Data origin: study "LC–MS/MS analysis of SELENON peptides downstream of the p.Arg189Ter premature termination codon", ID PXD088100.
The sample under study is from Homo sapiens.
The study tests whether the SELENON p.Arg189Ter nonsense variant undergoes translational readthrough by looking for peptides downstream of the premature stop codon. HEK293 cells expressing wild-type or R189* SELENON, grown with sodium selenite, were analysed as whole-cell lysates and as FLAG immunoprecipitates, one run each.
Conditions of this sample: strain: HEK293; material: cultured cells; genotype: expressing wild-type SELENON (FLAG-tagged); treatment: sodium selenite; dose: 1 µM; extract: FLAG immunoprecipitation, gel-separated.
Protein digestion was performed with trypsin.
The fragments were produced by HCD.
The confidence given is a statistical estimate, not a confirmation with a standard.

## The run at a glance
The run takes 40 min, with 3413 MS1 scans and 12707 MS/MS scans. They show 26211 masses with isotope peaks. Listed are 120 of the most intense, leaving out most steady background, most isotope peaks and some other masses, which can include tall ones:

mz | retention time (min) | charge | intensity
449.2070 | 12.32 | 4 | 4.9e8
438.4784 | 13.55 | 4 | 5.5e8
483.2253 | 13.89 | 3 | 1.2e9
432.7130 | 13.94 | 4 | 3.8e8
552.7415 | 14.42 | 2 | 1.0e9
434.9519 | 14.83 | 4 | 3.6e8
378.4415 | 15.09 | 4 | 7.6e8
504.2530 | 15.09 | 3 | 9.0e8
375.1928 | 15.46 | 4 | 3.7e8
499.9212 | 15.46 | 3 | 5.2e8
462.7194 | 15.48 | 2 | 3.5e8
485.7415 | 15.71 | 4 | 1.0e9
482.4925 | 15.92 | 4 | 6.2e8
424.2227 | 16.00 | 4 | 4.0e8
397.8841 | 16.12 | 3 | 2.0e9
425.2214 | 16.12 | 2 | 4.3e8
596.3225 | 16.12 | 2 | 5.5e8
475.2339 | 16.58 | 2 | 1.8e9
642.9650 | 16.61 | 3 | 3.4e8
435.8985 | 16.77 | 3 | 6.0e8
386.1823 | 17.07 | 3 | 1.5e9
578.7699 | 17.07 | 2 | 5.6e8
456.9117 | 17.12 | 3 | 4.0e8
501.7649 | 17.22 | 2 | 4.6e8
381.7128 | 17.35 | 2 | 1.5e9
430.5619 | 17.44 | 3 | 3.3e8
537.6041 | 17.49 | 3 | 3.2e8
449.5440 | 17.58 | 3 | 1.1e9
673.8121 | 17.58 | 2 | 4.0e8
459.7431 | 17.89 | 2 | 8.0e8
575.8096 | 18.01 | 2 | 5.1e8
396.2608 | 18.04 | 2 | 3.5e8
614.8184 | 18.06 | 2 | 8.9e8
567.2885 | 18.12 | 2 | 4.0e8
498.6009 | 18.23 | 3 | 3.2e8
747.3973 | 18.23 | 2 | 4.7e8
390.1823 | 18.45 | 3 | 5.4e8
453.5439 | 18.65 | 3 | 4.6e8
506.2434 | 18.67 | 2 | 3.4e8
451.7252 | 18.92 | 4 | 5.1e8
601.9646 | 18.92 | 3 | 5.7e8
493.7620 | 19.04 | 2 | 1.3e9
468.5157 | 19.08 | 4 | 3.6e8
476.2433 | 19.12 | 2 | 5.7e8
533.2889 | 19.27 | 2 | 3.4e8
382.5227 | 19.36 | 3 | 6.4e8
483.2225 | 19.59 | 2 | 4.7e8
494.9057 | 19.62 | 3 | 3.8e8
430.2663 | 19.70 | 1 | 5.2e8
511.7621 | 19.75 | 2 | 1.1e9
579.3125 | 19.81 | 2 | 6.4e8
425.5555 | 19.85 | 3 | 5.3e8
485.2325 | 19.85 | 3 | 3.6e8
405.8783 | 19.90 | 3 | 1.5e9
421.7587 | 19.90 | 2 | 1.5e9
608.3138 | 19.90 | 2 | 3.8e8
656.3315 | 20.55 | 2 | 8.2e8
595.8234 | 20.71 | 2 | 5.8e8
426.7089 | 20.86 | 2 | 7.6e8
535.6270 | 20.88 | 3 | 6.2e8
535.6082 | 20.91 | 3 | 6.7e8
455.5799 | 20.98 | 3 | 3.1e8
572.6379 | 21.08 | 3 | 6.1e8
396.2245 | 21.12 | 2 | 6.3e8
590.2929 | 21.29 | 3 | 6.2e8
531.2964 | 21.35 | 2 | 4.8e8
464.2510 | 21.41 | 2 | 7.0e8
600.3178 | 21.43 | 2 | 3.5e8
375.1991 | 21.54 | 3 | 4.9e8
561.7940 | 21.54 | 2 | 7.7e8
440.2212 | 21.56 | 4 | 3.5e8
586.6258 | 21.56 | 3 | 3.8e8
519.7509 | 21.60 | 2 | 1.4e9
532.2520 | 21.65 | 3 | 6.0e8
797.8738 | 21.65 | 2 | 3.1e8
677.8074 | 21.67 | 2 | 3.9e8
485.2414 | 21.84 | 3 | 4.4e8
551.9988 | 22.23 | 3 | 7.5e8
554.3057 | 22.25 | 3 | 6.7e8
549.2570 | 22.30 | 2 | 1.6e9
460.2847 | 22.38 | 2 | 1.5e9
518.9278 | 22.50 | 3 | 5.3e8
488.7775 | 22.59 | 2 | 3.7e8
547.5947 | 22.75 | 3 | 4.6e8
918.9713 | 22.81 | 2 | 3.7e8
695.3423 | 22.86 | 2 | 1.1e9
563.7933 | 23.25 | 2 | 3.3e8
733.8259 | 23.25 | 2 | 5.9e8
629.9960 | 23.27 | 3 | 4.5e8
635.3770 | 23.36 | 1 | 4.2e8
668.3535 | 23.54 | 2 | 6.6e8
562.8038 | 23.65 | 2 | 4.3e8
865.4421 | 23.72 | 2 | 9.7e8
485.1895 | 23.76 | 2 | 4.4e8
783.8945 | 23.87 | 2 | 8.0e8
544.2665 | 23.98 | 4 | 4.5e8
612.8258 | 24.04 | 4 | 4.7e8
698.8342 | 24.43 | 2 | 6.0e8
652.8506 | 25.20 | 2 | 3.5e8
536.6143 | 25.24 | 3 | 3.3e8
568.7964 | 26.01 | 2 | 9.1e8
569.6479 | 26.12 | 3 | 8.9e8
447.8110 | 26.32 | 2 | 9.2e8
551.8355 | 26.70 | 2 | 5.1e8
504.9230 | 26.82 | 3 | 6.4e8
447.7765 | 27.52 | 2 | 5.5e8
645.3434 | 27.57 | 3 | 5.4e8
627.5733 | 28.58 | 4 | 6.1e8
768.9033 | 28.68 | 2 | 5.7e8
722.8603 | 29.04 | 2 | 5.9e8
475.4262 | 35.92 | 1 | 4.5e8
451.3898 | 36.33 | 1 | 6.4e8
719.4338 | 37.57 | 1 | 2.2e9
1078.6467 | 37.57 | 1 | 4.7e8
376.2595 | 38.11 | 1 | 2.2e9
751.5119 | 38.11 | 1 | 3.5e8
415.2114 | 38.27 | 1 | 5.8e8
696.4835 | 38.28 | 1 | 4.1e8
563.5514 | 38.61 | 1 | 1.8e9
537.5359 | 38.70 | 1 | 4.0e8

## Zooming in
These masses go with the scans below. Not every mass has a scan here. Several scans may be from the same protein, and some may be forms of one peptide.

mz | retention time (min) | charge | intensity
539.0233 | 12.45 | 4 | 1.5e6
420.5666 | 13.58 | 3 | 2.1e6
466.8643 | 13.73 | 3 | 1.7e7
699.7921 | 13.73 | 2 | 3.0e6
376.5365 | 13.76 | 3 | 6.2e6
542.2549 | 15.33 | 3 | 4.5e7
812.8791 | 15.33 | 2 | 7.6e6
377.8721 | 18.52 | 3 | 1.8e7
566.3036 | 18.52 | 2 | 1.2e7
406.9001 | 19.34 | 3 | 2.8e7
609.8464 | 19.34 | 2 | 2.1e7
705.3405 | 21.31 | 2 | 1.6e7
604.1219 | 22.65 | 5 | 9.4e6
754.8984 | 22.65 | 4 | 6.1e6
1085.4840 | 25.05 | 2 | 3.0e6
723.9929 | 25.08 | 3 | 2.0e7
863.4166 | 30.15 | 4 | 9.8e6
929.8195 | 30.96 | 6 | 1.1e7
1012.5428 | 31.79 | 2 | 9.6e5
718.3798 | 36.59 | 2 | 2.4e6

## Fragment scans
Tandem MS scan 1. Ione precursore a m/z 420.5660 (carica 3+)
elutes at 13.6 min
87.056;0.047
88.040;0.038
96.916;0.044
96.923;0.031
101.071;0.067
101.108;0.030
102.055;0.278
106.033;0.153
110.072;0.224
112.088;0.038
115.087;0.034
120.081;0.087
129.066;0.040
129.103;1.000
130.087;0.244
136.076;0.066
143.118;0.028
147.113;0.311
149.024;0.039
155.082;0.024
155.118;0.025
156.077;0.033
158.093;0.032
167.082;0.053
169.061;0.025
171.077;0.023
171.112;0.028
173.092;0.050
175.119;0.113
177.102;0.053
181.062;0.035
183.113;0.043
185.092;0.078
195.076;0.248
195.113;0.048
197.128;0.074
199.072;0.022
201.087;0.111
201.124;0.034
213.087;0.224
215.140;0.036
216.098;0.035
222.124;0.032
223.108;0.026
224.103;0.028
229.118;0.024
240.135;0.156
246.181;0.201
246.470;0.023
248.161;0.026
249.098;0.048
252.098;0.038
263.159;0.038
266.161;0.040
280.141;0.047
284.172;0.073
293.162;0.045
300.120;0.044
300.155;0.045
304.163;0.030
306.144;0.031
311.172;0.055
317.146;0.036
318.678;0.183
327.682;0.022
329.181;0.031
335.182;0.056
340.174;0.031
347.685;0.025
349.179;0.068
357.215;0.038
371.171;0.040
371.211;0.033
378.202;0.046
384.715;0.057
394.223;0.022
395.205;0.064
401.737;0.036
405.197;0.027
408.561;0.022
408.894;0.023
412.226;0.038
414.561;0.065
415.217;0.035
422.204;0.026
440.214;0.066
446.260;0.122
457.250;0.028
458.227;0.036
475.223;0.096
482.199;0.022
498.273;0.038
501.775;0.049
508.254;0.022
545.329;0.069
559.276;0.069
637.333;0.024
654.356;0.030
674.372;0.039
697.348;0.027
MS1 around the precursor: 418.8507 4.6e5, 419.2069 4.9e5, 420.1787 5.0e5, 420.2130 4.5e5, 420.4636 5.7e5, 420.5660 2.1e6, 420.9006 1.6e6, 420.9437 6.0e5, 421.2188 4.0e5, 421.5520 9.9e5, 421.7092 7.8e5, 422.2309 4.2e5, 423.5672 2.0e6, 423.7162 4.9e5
Top hit: EKAEKEVAEVK
Confidence: 0.99
Interpreted peaks: 147.11 (y1); 246.18 (y2); 446.26 (y4); 545.33 (y5); 674.37 (y6); 401.74 (y7^2); 501.78 (y9^2); 329.18 (b3); 458.23 (b4); 129.10 (y1-18); 130.09 (y1-17); 357.22 (y3-18); 457.25 (y8-18^2); 240.14 (b2-18); 311.17 (b3-18); 440.21 (b4-18); 697.35 (b6-18); 349.18 (b6-18^2); 102.06 (a1); 414.56 (p-18^3); 300.16 (EVA internal); 101.11 (imm. K)

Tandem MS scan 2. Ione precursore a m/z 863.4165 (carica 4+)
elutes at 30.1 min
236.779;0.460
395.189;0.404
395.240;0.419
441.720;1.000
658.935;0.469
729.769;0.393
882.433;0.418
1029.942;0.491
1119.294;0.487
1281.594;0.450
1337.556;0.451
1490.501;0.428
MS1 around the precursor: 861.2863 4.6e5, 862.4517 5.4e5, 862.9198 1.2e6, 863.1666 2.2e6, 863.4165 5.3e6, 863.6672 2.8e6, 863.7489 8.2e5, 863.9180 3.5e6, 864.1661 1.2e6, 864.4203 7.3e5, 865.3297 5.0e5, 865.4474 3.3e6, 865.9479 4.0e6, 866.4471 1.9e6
Top hit: RPHHWPAMKFRSHPDHSTYAEVEPSGHEK
Confidence: 0.60
Lower-ranked matches: something else - 0.40
Interpreted peaks: 882.43 (b7); 441.72 (b7^2)

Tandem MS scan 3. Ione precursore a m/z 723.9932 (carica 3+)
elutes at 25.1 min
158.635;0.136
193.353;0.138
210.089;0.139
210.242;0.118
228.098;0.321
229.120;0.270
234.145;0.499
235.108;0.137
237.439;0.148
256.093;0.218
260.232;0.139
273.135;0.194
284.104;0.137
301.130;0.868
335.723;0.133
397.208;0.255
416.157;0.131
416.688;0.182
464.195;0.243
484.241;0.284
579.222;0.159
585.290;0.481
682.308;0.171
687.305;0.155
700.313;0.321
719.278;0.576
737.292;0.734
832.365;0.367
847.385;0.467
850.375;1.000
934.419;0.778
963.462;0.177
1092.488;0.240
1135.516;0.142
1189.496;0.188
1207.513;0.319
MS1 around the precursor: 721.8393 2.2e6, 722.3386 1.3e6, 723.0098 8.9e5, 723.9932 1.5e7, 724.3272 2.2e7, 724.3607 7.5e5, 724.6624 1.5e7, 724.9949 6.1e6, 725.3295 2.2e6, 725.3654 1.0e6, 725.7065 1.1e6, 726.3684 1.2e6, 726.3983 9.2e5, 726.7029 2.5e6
Top hit: YHYN[+0.9840]GTLLDGTSFDTSYSK
Confidence: 0.98
Interpreted peaks: 234.15 (y2); 397.21 (y3); 484.24 (y4); 585.29 (y5); 700.31 (y6); 847.39 (y7); 934.42 (y8); 1092.49 (y10); 1207.51 (y11); 301.13 (b2); 464.20 (b3); 579.22 (b4); 737.29 (b6); 850.38 (b7); 963.46 (b8); 1135.52 (b10); 682.31 (y6-18); 1189.50 (y11-18); 719.28 (b6-18); 832.37 (b7-18); 416.69 (b7-18^2); 273.14 (a2); 229.12 (LD internal); 235.11 (SF internal); 416.16 (HYN[+0.9840] internal)

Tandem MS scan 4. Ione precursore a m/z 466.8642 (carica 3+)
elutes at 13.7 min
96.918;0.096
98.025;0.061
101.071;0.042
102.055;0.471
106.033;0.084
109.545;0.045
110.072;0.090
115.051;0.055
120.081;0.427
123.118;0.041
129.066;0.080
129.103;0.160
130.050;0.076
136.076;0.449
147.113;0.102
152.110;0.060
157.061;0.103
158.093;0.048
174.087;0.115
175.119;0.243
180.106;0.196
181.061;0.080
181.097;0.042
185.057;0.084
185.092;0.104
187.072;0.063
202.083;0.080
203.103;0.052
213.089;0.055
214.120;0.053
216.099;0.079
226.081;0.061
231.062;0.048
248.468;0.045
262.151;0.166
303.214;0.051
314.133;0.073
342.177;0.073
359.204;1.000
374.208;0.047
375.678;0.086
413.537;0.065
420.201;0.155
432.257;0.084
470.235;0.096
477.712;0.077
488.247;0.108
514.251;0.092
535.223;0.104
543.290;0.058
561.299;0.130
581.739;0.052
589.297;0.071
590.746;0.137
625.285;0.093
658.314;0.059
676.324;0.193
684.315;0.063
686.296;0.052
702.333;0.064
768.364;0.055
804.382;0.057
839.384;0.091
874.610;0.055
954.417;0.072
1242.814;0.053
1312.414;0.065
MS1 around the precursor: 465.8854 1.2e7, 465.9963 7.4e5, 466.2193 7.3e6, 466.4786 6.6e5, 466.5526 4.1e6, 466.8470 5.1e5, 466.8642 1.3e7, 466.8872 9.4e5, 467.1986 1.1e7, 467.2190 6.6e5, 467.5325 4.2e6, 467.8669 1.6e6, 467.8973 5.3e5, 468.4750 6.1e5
Top hit: NSQDDYDEERK
Confidence: 0.99
Interpreted peaks: 147.11 (y1); 303.21 (y2); 152.11 (y2^2); 432.26 (y3); 561.30 (y4); 676.32 (y5); 839.38 (y6); 420.20 (y6^2); 954.42 (y7); 477.71 (y7^2); 535.22 (y8^2); 202.08 (b2); 129.10 (y1-18); 543.29 (y4-18); 658.31 (y5-18); 590.75 (y9-17^2); 185.06 (b2-17); 174.09 (a2); 101.07 (imm. Q); 102.06 (imm. E); 136.08 (imm. Y)

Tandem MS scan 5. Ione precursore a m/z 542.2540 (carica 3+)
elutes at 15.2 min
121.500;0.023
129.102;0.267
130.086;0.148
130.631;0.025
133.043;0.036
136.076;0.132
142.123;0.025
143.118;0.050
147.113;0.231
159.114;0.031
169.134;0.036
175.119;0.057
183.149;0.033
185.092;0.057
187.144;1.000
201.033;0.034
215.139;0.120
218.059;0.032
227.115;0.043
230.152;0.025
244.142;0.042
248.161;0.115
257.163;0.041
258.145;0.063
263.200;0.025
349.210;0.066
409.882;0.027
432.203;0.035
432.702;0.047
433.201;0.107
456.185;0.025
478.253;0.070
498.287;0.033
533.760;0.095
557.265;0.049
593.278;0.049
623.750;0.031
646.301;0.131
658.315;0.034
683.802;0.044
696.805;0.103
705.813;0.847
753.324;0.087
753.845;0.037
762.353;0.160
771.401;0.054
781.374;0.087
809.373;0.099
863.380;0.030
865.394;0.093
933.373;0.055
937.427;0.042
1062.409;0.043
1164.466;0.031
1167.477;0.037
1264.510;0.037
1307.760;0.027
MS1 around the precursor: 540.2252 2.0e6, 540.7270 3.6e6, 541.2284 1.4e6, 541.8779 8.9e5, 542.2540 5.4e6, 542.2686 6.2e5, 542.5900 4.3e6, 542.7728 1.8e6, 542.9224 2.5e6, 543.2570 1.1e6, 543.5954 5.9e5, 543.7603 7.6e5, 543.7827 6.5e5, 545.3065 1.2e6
Top hit: TLSRPSETC[+57.0215]N[+0.9840]ETTK
Confidence: 0.99
Interpreted peaks: 147.11 (y1); 248.16 (y2); 349.21 (y3); 478.25 (y4); 593.28 (y5); 1167.48 (y10); 705.81 (y12^2); 762.35 (y13^2); 215.14 (b2); 771.40 (b7); 129.10 (y1-18); 130.09 (y1-17); 230.15 (y2-18); 696.81 (y12-18^2); 753.85 (y13-17^2); 187.14 (a2); 185.09 (PS internal); 244.14 (SR internal); 133.04 (imm. C(cam))

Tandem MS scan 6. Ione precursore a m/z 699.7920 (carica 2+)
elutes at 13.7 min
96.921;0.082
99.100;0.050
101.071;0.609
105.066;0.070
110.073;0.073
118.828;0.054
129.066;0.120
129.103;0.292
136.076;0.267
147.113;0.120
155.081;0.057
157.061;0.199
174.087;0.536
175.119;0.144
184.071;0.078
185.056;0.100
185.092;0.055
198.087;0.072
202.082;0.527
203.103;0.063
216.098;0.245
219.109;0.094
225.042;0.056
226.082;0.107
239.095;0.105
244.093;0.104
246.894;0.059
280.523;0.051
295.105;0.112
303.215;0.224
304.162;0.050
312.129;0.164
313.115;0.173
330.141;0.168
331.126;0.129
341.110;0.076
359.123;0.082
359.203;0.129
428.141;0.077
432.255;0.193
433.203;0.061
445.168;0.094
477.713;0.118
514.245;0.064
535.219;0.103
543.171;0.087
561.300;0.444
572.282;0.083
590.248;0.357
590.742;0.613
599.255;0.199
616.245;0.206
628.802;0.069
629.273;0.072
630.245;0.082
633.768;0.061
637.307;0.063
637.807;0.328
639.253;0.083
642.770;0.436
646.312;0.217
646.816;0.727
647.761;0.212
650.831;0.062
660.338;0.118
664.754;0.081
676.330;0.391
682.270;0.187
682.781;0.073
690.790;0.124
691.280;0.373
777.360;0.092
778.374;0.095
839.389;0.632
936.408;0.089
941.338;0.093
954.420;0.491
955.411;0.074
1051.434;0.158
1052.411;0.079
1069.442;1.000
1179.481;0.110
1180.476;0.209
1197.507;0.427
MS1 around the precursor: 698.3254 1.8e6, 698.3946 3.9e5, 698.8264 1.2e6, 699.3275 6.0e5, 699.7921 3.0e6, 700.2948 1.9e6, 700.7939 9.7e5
Same neutral mass as scan 4, in a different charge state and at about the same time. Recurring here: that scan's y2, y3, y4, y5, y6, y7, y7^2 and y8^2.
Top hit: NSQDDYDEERK
Confidence: 0.99
Interpreted peaks: 147.11 (y1); 303.22 (y2); 432.26 (y3); 561.30 (y4); 676.33 (y5); 839.39 (y6); 954.42 (y7); 477.71 (y7^2); 1069.44 (y8); 535.22 (y8^2); 1197.51 (y9); 599.26 (y9^2); 642.77 (y10^2); 202.08 (b2); 330.14 (b3); 445.17 (b4); 129.10 (y1-18); 936.41 (y7-18); 1051.43 (y8-18); 1052.41 (y8-17); 1179.48 (y9-18); 1180.48 (y9-17); 590.25 (y9-18^2); 590.74 (y9-17^2); 633.77 (y10-18^2); 184.07 (b2-18); 185.06 (b2-17); 312.13 (b3-18); 313.12 (b3-17); 428.14 (b4-17); 543.17 (b5-17); 174.09 (a2); 690.79 (p-18^2); 691.28 (p-17^2); 198.09 (SQ-18 internal); 216.10 (SQ internal); 244.09 (QD internal); 331.13 (SQD internal); 359.12 (QDD internal); 101.07 (imm. Q); 136.08 (imm. Y)

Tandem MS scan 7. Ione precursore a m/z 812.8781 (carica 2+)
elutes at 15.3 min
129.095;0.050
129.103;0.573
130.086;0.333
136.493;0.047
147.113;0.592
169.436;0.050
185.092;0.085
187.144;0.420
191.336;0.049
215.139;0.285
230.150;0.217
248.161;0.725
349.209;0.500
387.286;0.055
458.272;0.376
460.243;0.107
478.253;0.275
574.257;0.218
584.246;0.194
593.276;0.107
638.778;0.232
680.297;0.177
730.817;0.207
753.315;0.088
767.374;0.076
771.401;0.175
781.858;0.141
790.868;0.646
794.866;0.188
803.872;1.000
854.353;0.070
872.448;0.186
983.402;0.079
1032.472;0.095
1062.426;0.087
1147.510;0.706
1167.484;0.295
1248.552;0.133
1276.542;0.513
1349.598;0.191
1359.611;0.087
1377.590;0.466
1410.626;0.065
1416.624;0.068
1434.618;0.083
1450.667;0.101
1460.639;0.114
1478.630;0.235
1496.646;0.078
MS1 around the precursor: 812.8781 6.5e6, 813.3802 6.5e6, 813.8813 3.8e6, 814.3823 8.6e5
Same neutral mass as scan 5, at another charge and at about the same time. Shared peaks include that scan's b2, b7, y1, y2, y3, y4, y5 and y10.
Top hit: TLSRPSETC[+57.0215]N[+0.9840]ETTK
Confidence: 0.99
Interpreted peaks: 147.11 (y1); 248.16 (y2); 349.21 (y3); 478.25 (y4); 593.28 (y5); 753.32 (y6); 854.35 (y7); 983.40 (y8); 1167.48 (y10); 584.25 (y10^2); 1410.63 (y12); 215.14 (b2); 458.27 (b4); 771.40 (b7); 872.45 (b8); 1032.47 (b9); 1147.51 (b10); 574.26 (b10^2); 1276.54 (b11); 638.78 (b11^2); 1377.59 (b12); 1478.63 (b13); 129.10 (y1-18); 130.09 (y1-17); 230.15 (y2-18); 460.24 (y4-18); 680.30 (b12-18^2); 1460.64 (b13-18); 730.82 (b13-18^2); 187.14 (a2); 1248.55 (a11); 1349.60 (a12); 803.87 (p-18^2); 185.09 (PS internal)

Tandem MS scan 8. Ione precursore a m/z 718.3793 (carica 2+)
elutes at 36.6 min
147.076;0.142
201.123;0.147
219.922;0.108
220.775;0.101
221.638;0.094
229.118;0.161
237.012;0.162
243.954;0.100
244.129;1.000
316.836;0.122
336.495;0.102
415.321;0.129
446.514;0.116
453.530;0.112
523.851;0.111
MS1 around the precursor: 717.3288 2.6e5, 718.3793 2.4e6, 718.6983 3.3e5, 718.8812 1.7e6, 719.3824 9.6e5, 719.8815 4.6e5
Top hit: DLSTLLTMFGLPQ
Confidence: 0.90
Interpreted peaks: 147.08 (y1); 244.13 (y2); 229.12 (b2); 201.12 (a2)

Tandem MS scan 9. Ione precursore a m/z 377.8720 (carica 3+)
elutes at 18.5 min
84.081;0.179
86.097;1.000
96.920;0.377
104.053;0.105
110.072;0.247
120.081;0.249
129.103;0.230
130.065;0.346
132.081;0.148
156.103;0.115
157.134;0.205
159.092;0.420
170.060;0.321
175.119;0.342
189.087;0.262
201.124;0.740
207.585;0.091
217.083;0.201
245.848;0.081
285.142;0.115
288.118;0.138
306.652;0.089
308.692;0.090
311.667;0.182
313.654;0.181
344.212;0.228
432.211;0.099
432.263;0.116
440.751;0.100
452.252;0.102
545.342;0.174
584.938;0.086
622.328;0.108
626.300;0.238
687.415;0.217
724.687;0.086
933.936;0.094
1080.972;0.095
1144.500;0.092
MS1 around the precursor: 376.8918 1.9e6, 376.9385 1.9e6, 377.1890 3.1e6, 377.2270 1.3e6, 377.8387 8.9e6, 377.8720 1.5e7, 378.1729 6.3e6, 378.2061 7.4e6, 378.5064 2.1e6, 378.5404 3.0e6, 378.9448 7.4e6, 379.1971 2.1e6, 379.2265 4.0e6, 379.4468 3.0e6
Top hit: DISEAALKER
Confidence: 0.99
Interpreted peaks: 175.12 (y1); 432.26 (y3); 545.34 (y4); 308.69 (y5^2); 687.42 (y6); 344.21 (y6^2); 452.25 (y8^2); 201.12 (a2); 288.12 (SEA internal); 84.08 (imm. K-17); 86.10 (imm. L/I)

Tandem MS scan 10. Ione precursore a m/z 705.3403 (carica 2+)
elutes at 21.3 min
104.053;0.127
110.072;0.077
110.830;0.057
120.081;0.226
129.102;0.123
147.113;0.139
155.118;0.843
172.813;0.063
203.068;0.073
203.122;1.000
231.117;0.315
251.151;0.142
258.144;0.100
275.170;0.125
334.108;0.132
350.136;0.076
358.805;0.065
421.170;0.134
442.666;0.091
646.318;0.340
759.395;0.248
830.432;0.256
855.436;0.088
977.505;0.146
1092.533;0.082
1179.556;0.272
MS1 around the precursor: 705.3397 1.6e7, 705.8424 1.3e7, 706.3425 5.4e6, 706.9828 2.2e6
Top hit: VMSDFAINQEQK
Confidence: 0.99
Interpreted peaks: 147.11 (y1); 275.17 (y2); 646.32 (y5); 759.40 (y6); 830.43 (y7); 977.51 (y8); 1092.53 (y9); 1179.56 (y10); 231.12 (b2); 129.10 (y1-18); 258.14 (y2-17); 203.12 (a2); 203.07 (SD internal); 334.11 (MSD internal); 350.14 (SDF internal); 421.17 (SDFA internal); 104.05 (imm. M); 120.08 (imm. F)

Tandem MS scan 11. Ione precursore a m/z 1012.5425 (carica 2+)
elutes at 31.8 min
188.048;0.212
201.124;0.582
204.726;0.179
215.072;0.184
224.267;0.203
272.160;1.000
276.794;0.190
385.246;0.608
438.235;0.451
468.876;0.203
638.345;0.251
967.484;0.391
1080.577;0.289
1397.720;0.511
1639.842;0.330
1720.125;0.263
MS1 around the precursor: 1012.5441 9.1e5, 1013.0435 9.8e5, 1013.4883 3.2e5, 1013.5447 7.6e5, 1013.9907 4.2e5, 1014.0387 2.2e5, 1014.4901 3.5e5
Top hit: SLAILESMVLNSQSLYQK
Confidence: 0.90
Interpreted peaks: 438.24 (y3); 638.35 (y5); 967.48 (y8); 1080.58 (y9); 1397.72 (y12); 1639.84 (y14); 201.12 (b2); 272.16 (b3); 385.25 (b4)

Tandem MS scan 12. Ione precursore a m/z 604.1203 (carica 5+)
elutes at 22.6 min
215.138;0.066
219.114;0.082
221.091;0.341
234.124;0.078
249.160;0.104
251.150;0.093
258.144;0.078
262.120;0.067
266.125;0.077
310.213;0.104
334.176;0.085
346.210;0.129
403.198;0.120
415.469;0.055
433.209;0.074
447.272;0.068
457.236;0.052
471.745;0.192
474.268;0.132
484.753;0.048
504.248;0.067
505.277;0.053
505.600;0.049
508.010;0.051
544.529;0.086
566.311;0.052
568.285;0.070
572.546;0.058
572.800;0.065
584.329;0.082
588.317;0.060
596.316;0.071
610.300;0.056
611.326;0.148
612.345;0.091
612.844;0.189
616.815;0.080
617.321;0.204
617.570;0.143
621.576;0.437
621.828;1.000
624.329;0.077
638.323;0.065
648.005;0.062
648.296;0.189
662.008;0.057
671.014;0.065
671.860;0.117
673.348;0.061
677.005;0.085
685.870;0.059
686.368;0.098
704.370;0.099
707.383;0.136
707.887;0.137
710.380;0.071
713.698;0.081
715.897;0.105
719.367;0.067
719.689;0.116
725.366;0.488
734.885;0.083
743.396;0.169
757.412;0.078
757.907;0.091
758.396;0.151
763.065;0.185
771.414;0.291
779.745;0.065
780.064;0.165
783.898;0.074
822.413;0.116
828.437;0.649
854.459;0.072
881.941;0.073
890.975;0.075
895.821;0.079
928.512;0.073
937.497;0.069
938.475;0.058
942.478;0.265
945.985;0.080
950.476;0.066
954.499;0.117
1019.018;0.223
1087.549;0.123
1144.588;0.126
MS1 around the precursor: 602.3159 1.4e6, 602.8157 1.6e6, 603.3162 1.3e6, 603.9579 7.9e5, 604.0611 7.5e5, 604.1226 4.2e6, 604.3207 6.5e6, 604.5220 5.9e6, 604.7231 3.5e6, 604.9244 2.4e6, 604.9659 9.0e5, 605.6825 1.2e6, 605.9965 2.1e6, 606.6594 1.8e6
Top hit: GYISIPVIHEQNVTRPAAQPSFHQAQK
Confidence: 0.99
Interpreted peaks: 346.21 (y3); 474.27 (y4); 611.33 (y5); 758.40 (y6); 942.48 (y8); 471.75 (y8^2); 954.50 (y17^2); 1019.02 (y18^2); 1087.55 (y19^2); 725.37 (y19^3); 763.07 (y20^3); 828.44 (y22^3); 221.09 (b2); 334.18 (b3); 854.46 (b15^2); 258.14 (y2-17); 457.24 (y4-17); 945.99 (y17-17^2); 403.20 (b4-18); 310.21 (IPV internal); 447.27 (PVIH internal); 704.37 (PVIHEQ internal)

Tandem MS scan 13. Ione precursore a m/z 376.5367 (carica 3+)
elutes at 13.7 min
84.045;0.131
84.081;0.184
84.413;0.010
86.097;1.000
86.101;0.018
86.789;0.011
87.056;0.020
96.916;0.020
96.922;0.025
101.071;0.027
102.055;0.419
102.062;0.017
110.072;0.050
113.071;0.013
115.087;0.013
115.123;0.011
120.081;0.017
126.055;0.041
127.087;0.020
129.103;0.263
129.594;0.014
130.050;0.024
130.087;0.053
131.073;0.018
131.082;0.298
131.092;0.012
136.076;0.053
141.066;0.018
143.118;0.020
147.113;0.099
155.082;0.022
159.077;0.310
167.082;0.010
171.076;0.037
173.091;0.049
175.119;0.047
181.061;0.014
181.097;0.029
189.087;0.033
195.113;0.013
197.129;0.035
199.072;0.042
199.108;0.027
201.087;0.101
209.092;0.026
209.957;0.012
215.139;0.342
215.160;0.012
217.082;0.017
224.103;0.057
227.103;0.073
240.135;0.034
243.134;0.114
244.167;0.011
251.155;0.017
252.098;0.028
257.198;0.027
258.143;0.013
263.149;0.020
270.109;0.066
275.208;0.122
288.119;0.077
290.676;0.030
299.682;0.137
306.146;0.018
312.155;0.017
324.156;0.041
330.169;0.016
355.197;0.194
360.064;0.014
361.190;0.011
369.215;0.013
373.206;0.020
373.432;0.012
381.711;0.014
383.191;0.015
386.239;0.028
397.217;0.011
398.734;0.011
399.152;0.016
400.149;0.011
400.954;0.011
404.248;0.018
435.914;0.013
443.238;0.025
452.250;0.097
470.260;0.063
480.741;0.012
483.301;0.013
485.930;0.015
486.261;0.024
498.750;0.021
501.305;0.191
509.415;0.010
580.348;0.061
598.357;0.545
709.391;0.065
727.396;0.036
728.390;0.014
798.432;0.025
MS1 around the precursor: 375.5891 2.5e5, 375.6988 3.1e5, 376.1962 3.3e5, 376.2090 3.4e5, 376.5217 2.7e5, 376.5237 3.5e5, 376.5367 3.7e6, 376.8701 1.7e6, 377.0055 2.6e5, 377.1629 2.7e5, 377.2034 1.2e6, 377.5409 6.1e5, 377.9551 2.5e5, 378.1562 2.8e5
Top hit: LESAEPPEKK
Confidence: 0.99
Interpreted peaks: 147.11 (y1); 275.21 (y2); 404.25 (y3); 501.31 (y4); 251.16 (y4^2); 598.36 (y5); 299.68 (y5^2); 727.40 (y6); 798.43 (y7); 443.24 (y8^2); 243.13 (b2); 330.17 (b3); 129.10 (y1-18); 130.09 (y1-17); 257.20 (y2-18); 129.59 (y2-17^2); 386.24 (y3-18); 580.35 (y5-18); 290.68 (y5-18^2); 709.39 (y6-18); 355.20 (y6-18^2); 498.75 (y9-18^2); 312.16 (b3-18); 383.19 (b4-18); 215.14 (a2); 131.08 (SA-28 internal); 141.07 (SA-18 internal); 159.08 (SA internal); 173.09 (AE-28 internal); 189.09 (ES-28 internal); 195.11 (PP internal); 199.07 (ES-18 internal); 199.11 (EP-28 internal); 201.09 (AE internal); 209.09 (EP-18 internal); 217.08 (ES internal); 227.10 (EP internal); 240.14 (EK-18 internal); 258.14 (EK internal); 270.11 (ESA-18 internal); 288.12 (ESA internal); 306.15 (EPP-18 internal); 324.16 (EPP internal); 452.25 (PPEK internal); 84.05 (imm. E-18); 84.08 (imm. K-17); 86.10 (imm. L/I); 102.06 (imm. E); 131.09 (y1-17 13C)

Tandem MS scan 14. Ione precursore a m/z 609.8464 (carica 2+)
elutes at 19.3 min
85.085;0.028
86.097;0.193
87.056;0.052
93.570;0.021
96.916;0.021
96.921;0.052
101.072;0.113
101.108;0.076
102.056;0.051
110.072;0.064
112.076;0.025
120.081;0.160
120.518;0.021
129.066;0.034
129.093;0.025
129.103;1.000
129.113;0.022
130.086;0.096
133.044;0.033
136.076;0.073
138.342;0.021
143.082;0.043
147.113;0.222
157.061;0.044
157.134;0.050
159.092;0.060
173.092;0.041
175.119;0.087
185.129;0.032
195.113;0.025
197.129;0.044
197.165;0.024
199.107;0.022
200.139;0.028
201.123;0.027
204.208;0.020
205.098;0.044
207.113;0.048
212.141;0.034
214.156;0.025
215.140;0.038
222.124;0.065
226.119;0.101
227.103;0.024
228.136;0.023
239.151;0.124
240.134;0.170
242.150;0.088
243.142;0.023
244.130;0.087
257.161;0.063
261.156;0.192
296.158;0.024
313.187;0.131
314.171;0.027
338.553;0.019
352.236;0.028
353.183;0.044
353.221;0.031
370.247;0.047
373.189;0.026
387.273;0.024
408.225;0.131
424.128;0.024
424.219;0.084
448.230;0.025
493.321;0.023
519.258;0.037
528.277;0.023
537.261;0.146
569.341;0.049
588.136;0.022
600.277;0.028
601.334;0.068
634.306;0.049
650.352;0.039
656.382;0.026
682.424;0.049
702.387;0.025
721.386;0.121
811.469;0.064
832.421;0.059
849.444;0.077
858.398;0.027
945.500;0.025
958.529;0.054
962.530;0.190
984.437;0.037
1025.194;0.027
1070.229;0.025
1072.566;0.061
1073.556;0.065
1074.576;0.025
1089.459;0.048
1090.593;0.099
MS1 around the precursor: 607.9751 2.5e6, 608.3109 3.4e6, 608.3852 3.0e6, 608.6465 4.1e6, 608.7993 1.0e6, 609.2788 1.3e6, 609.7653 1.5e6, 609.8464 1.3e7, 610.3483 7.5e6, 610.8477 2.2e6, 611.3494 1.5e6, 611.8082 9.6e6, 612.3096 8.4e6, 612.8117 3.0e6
Top hit: KQLQAIEFNK
Confidence: 0.99
Interpreted peaks: 147.11 (y1); 261.16 (y2); 408.23 (y3); 537.26 (y4); 650.35 (y5); 721.39 (y6); 849.44 (y7); 962.53 (y8); 1090.59 (y9); 257.16 (b2); 370.25 (b3); 569.34 (b5); 682.42 (b6); 811.47 (b7); 958.53 (b8); 129.10 (y1-18); 130.09 (y1-17); 244.13 (y2-17); 519.26 (y4-18); 832.42 (y7-17); 945.50 (y8-17); 1073.56 (y9-17); 239.15 (b2-18); 240.13 (b2-17); 352.24 (b3-18); 353.22 (b3-17); 528.28 (b9-17^2); 101.11 (a1); 601.33 (p-17^2); 157.13 (AI-28 internal); 185.13 (AI internal); 214.16 (QL-28 internal); 242.15 (QL internal); 296.16 (AIE-18 internal); 313.19 (LQA internal); 314.17 (AIE internal); 86.10 (imm. L/I); 87.06 (imm. N); 101.07 (imm. Q); 102.06 (imm. E); 120.08 (imm. F)

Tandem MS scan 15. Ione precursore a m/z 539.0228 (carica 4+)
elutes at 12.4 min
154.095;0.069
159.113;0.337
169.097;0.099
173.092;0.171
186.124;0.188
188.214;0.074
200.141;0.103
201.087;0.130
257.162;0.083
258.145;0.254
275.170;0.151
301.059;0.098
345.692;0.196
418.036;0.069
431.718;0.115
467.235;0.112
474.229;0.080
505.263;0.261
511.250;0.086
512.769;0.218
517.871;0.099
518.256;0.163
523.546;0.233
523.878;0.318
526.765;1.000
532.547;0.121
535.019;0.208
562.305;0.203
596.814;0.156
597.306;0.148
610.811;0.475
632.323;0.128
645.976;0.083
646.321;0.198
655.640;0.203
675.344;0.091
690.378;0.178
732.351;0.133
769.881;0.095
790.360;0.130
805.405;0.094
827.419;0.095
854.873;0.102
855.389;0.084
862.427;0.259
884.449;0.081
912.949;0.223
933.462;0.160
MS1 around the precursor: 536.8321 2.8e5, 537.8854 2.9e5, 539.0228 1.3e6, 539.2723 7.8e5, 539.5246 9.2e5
Top hit: KAEGGGGGGRPGAPAAGDGKTEQK
Confidence: 0.90
Interpreted peaks: 275.17 (y2); 505.26 (y4); 690.38 (y6); 345.69 (y6^2); 805.41 (y7); 862.43 (y8); 431.72 (y8^2); 933.46 (y9); 467.24 (y9^2); 884.45 (y20^2); 912.95 (y21^2); 200.14 (b2); 827.42 (b10); 526.77 (b13^2); 610.81 (b15^2); 646.32 (b16^2); 732.35 (b18^2); 257.16 (y2-18); 258.15 (y2-17); 518.26 (b13-17^2); 169.10 (AP internal); 173.09 (AE-28 internal); 186.12 (GK internal); 201.09 (AE internal)

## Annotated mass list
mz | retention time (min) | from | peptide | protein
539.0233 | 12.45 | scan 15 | KAEGGGGGGRPGAPAAGDGKTEQK | HNRNPU
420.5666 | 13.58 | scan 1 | EKAEKEVAEVK | LETM1
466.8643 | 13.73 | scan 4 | NSQDDYDEERK | SRP72
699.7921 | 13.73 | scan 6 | NSQDDYDEERK | SRP72
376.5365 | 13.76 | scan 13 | LESAEPPEKK | ARID3A
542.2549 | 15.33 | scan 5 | TLSRPSETC[+57.0215]N[+0.9840]ETTK | FKBP10
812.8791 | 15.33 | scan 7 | TLSRPSETC[+57.0215]N[+0.9840]ETTK | FKBP10
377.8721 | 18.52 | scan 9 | DISEAALKER | PTCD3
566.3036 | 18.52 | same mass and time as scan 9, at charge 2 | DISEAALKER | PTCD3
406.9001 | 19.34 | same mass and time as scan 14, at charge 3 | KQLQAIEFNK | SRP72
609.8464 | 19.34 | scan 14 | KQLQAIEFNK | SRP72
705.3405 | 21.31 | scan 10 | VMSDFAINQEQK | PTCD3
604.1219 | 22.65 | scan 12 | GYISIPVIHEQNVTRPAAQPSFHQAQK | BAG3
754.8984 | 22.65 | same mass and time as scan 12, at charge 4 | GYISIPVIHEQNVTRPAAQPSFHQAQK | BAG3
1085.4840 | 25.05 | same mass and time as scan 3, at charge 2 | YHYN[+0.9840]GTLLDGTSFDTSYSK | FKBP10
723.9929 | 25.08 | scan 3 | YHYN[+0.9840]GTLLDGTSFDTSYSK | FKBP10
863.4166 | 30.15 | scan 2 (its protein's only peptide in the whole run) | RPHHWPAMKFRSHPDHSTYAEVEPSGHEK (uncertain) | PLXDC1, if the peptide is right (rests on one peptide)
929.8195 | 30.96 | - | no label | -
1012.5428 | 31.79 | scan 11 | SLAILESMVLNSQSLYQK | ELMO2
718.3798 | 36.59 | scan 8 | DLSTLLTMFGLPQ | PEX5

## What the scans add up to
- Scans 3, 5 and 7: 2 peptides of Peptidyl-prolyl cis-trans isomerase FKBP10 (FKBP10, Q96AY3). These scans cover residues 179-197 and 384-397 of its 582 residues.
- Scans 4, 6 and 14: 2 peptides of Signal recognition particle subunit SRP72 (SRP72, O76094). These scans cover residues 138-148 and 301-310 of its 671 residues.
- Scans 9 and 10: 2 peptides of Small ribosomal subunit protein mS39 (PTCD3, Q96EY7). These scans cover residues 151-160 and 649-660 of its 689 residues.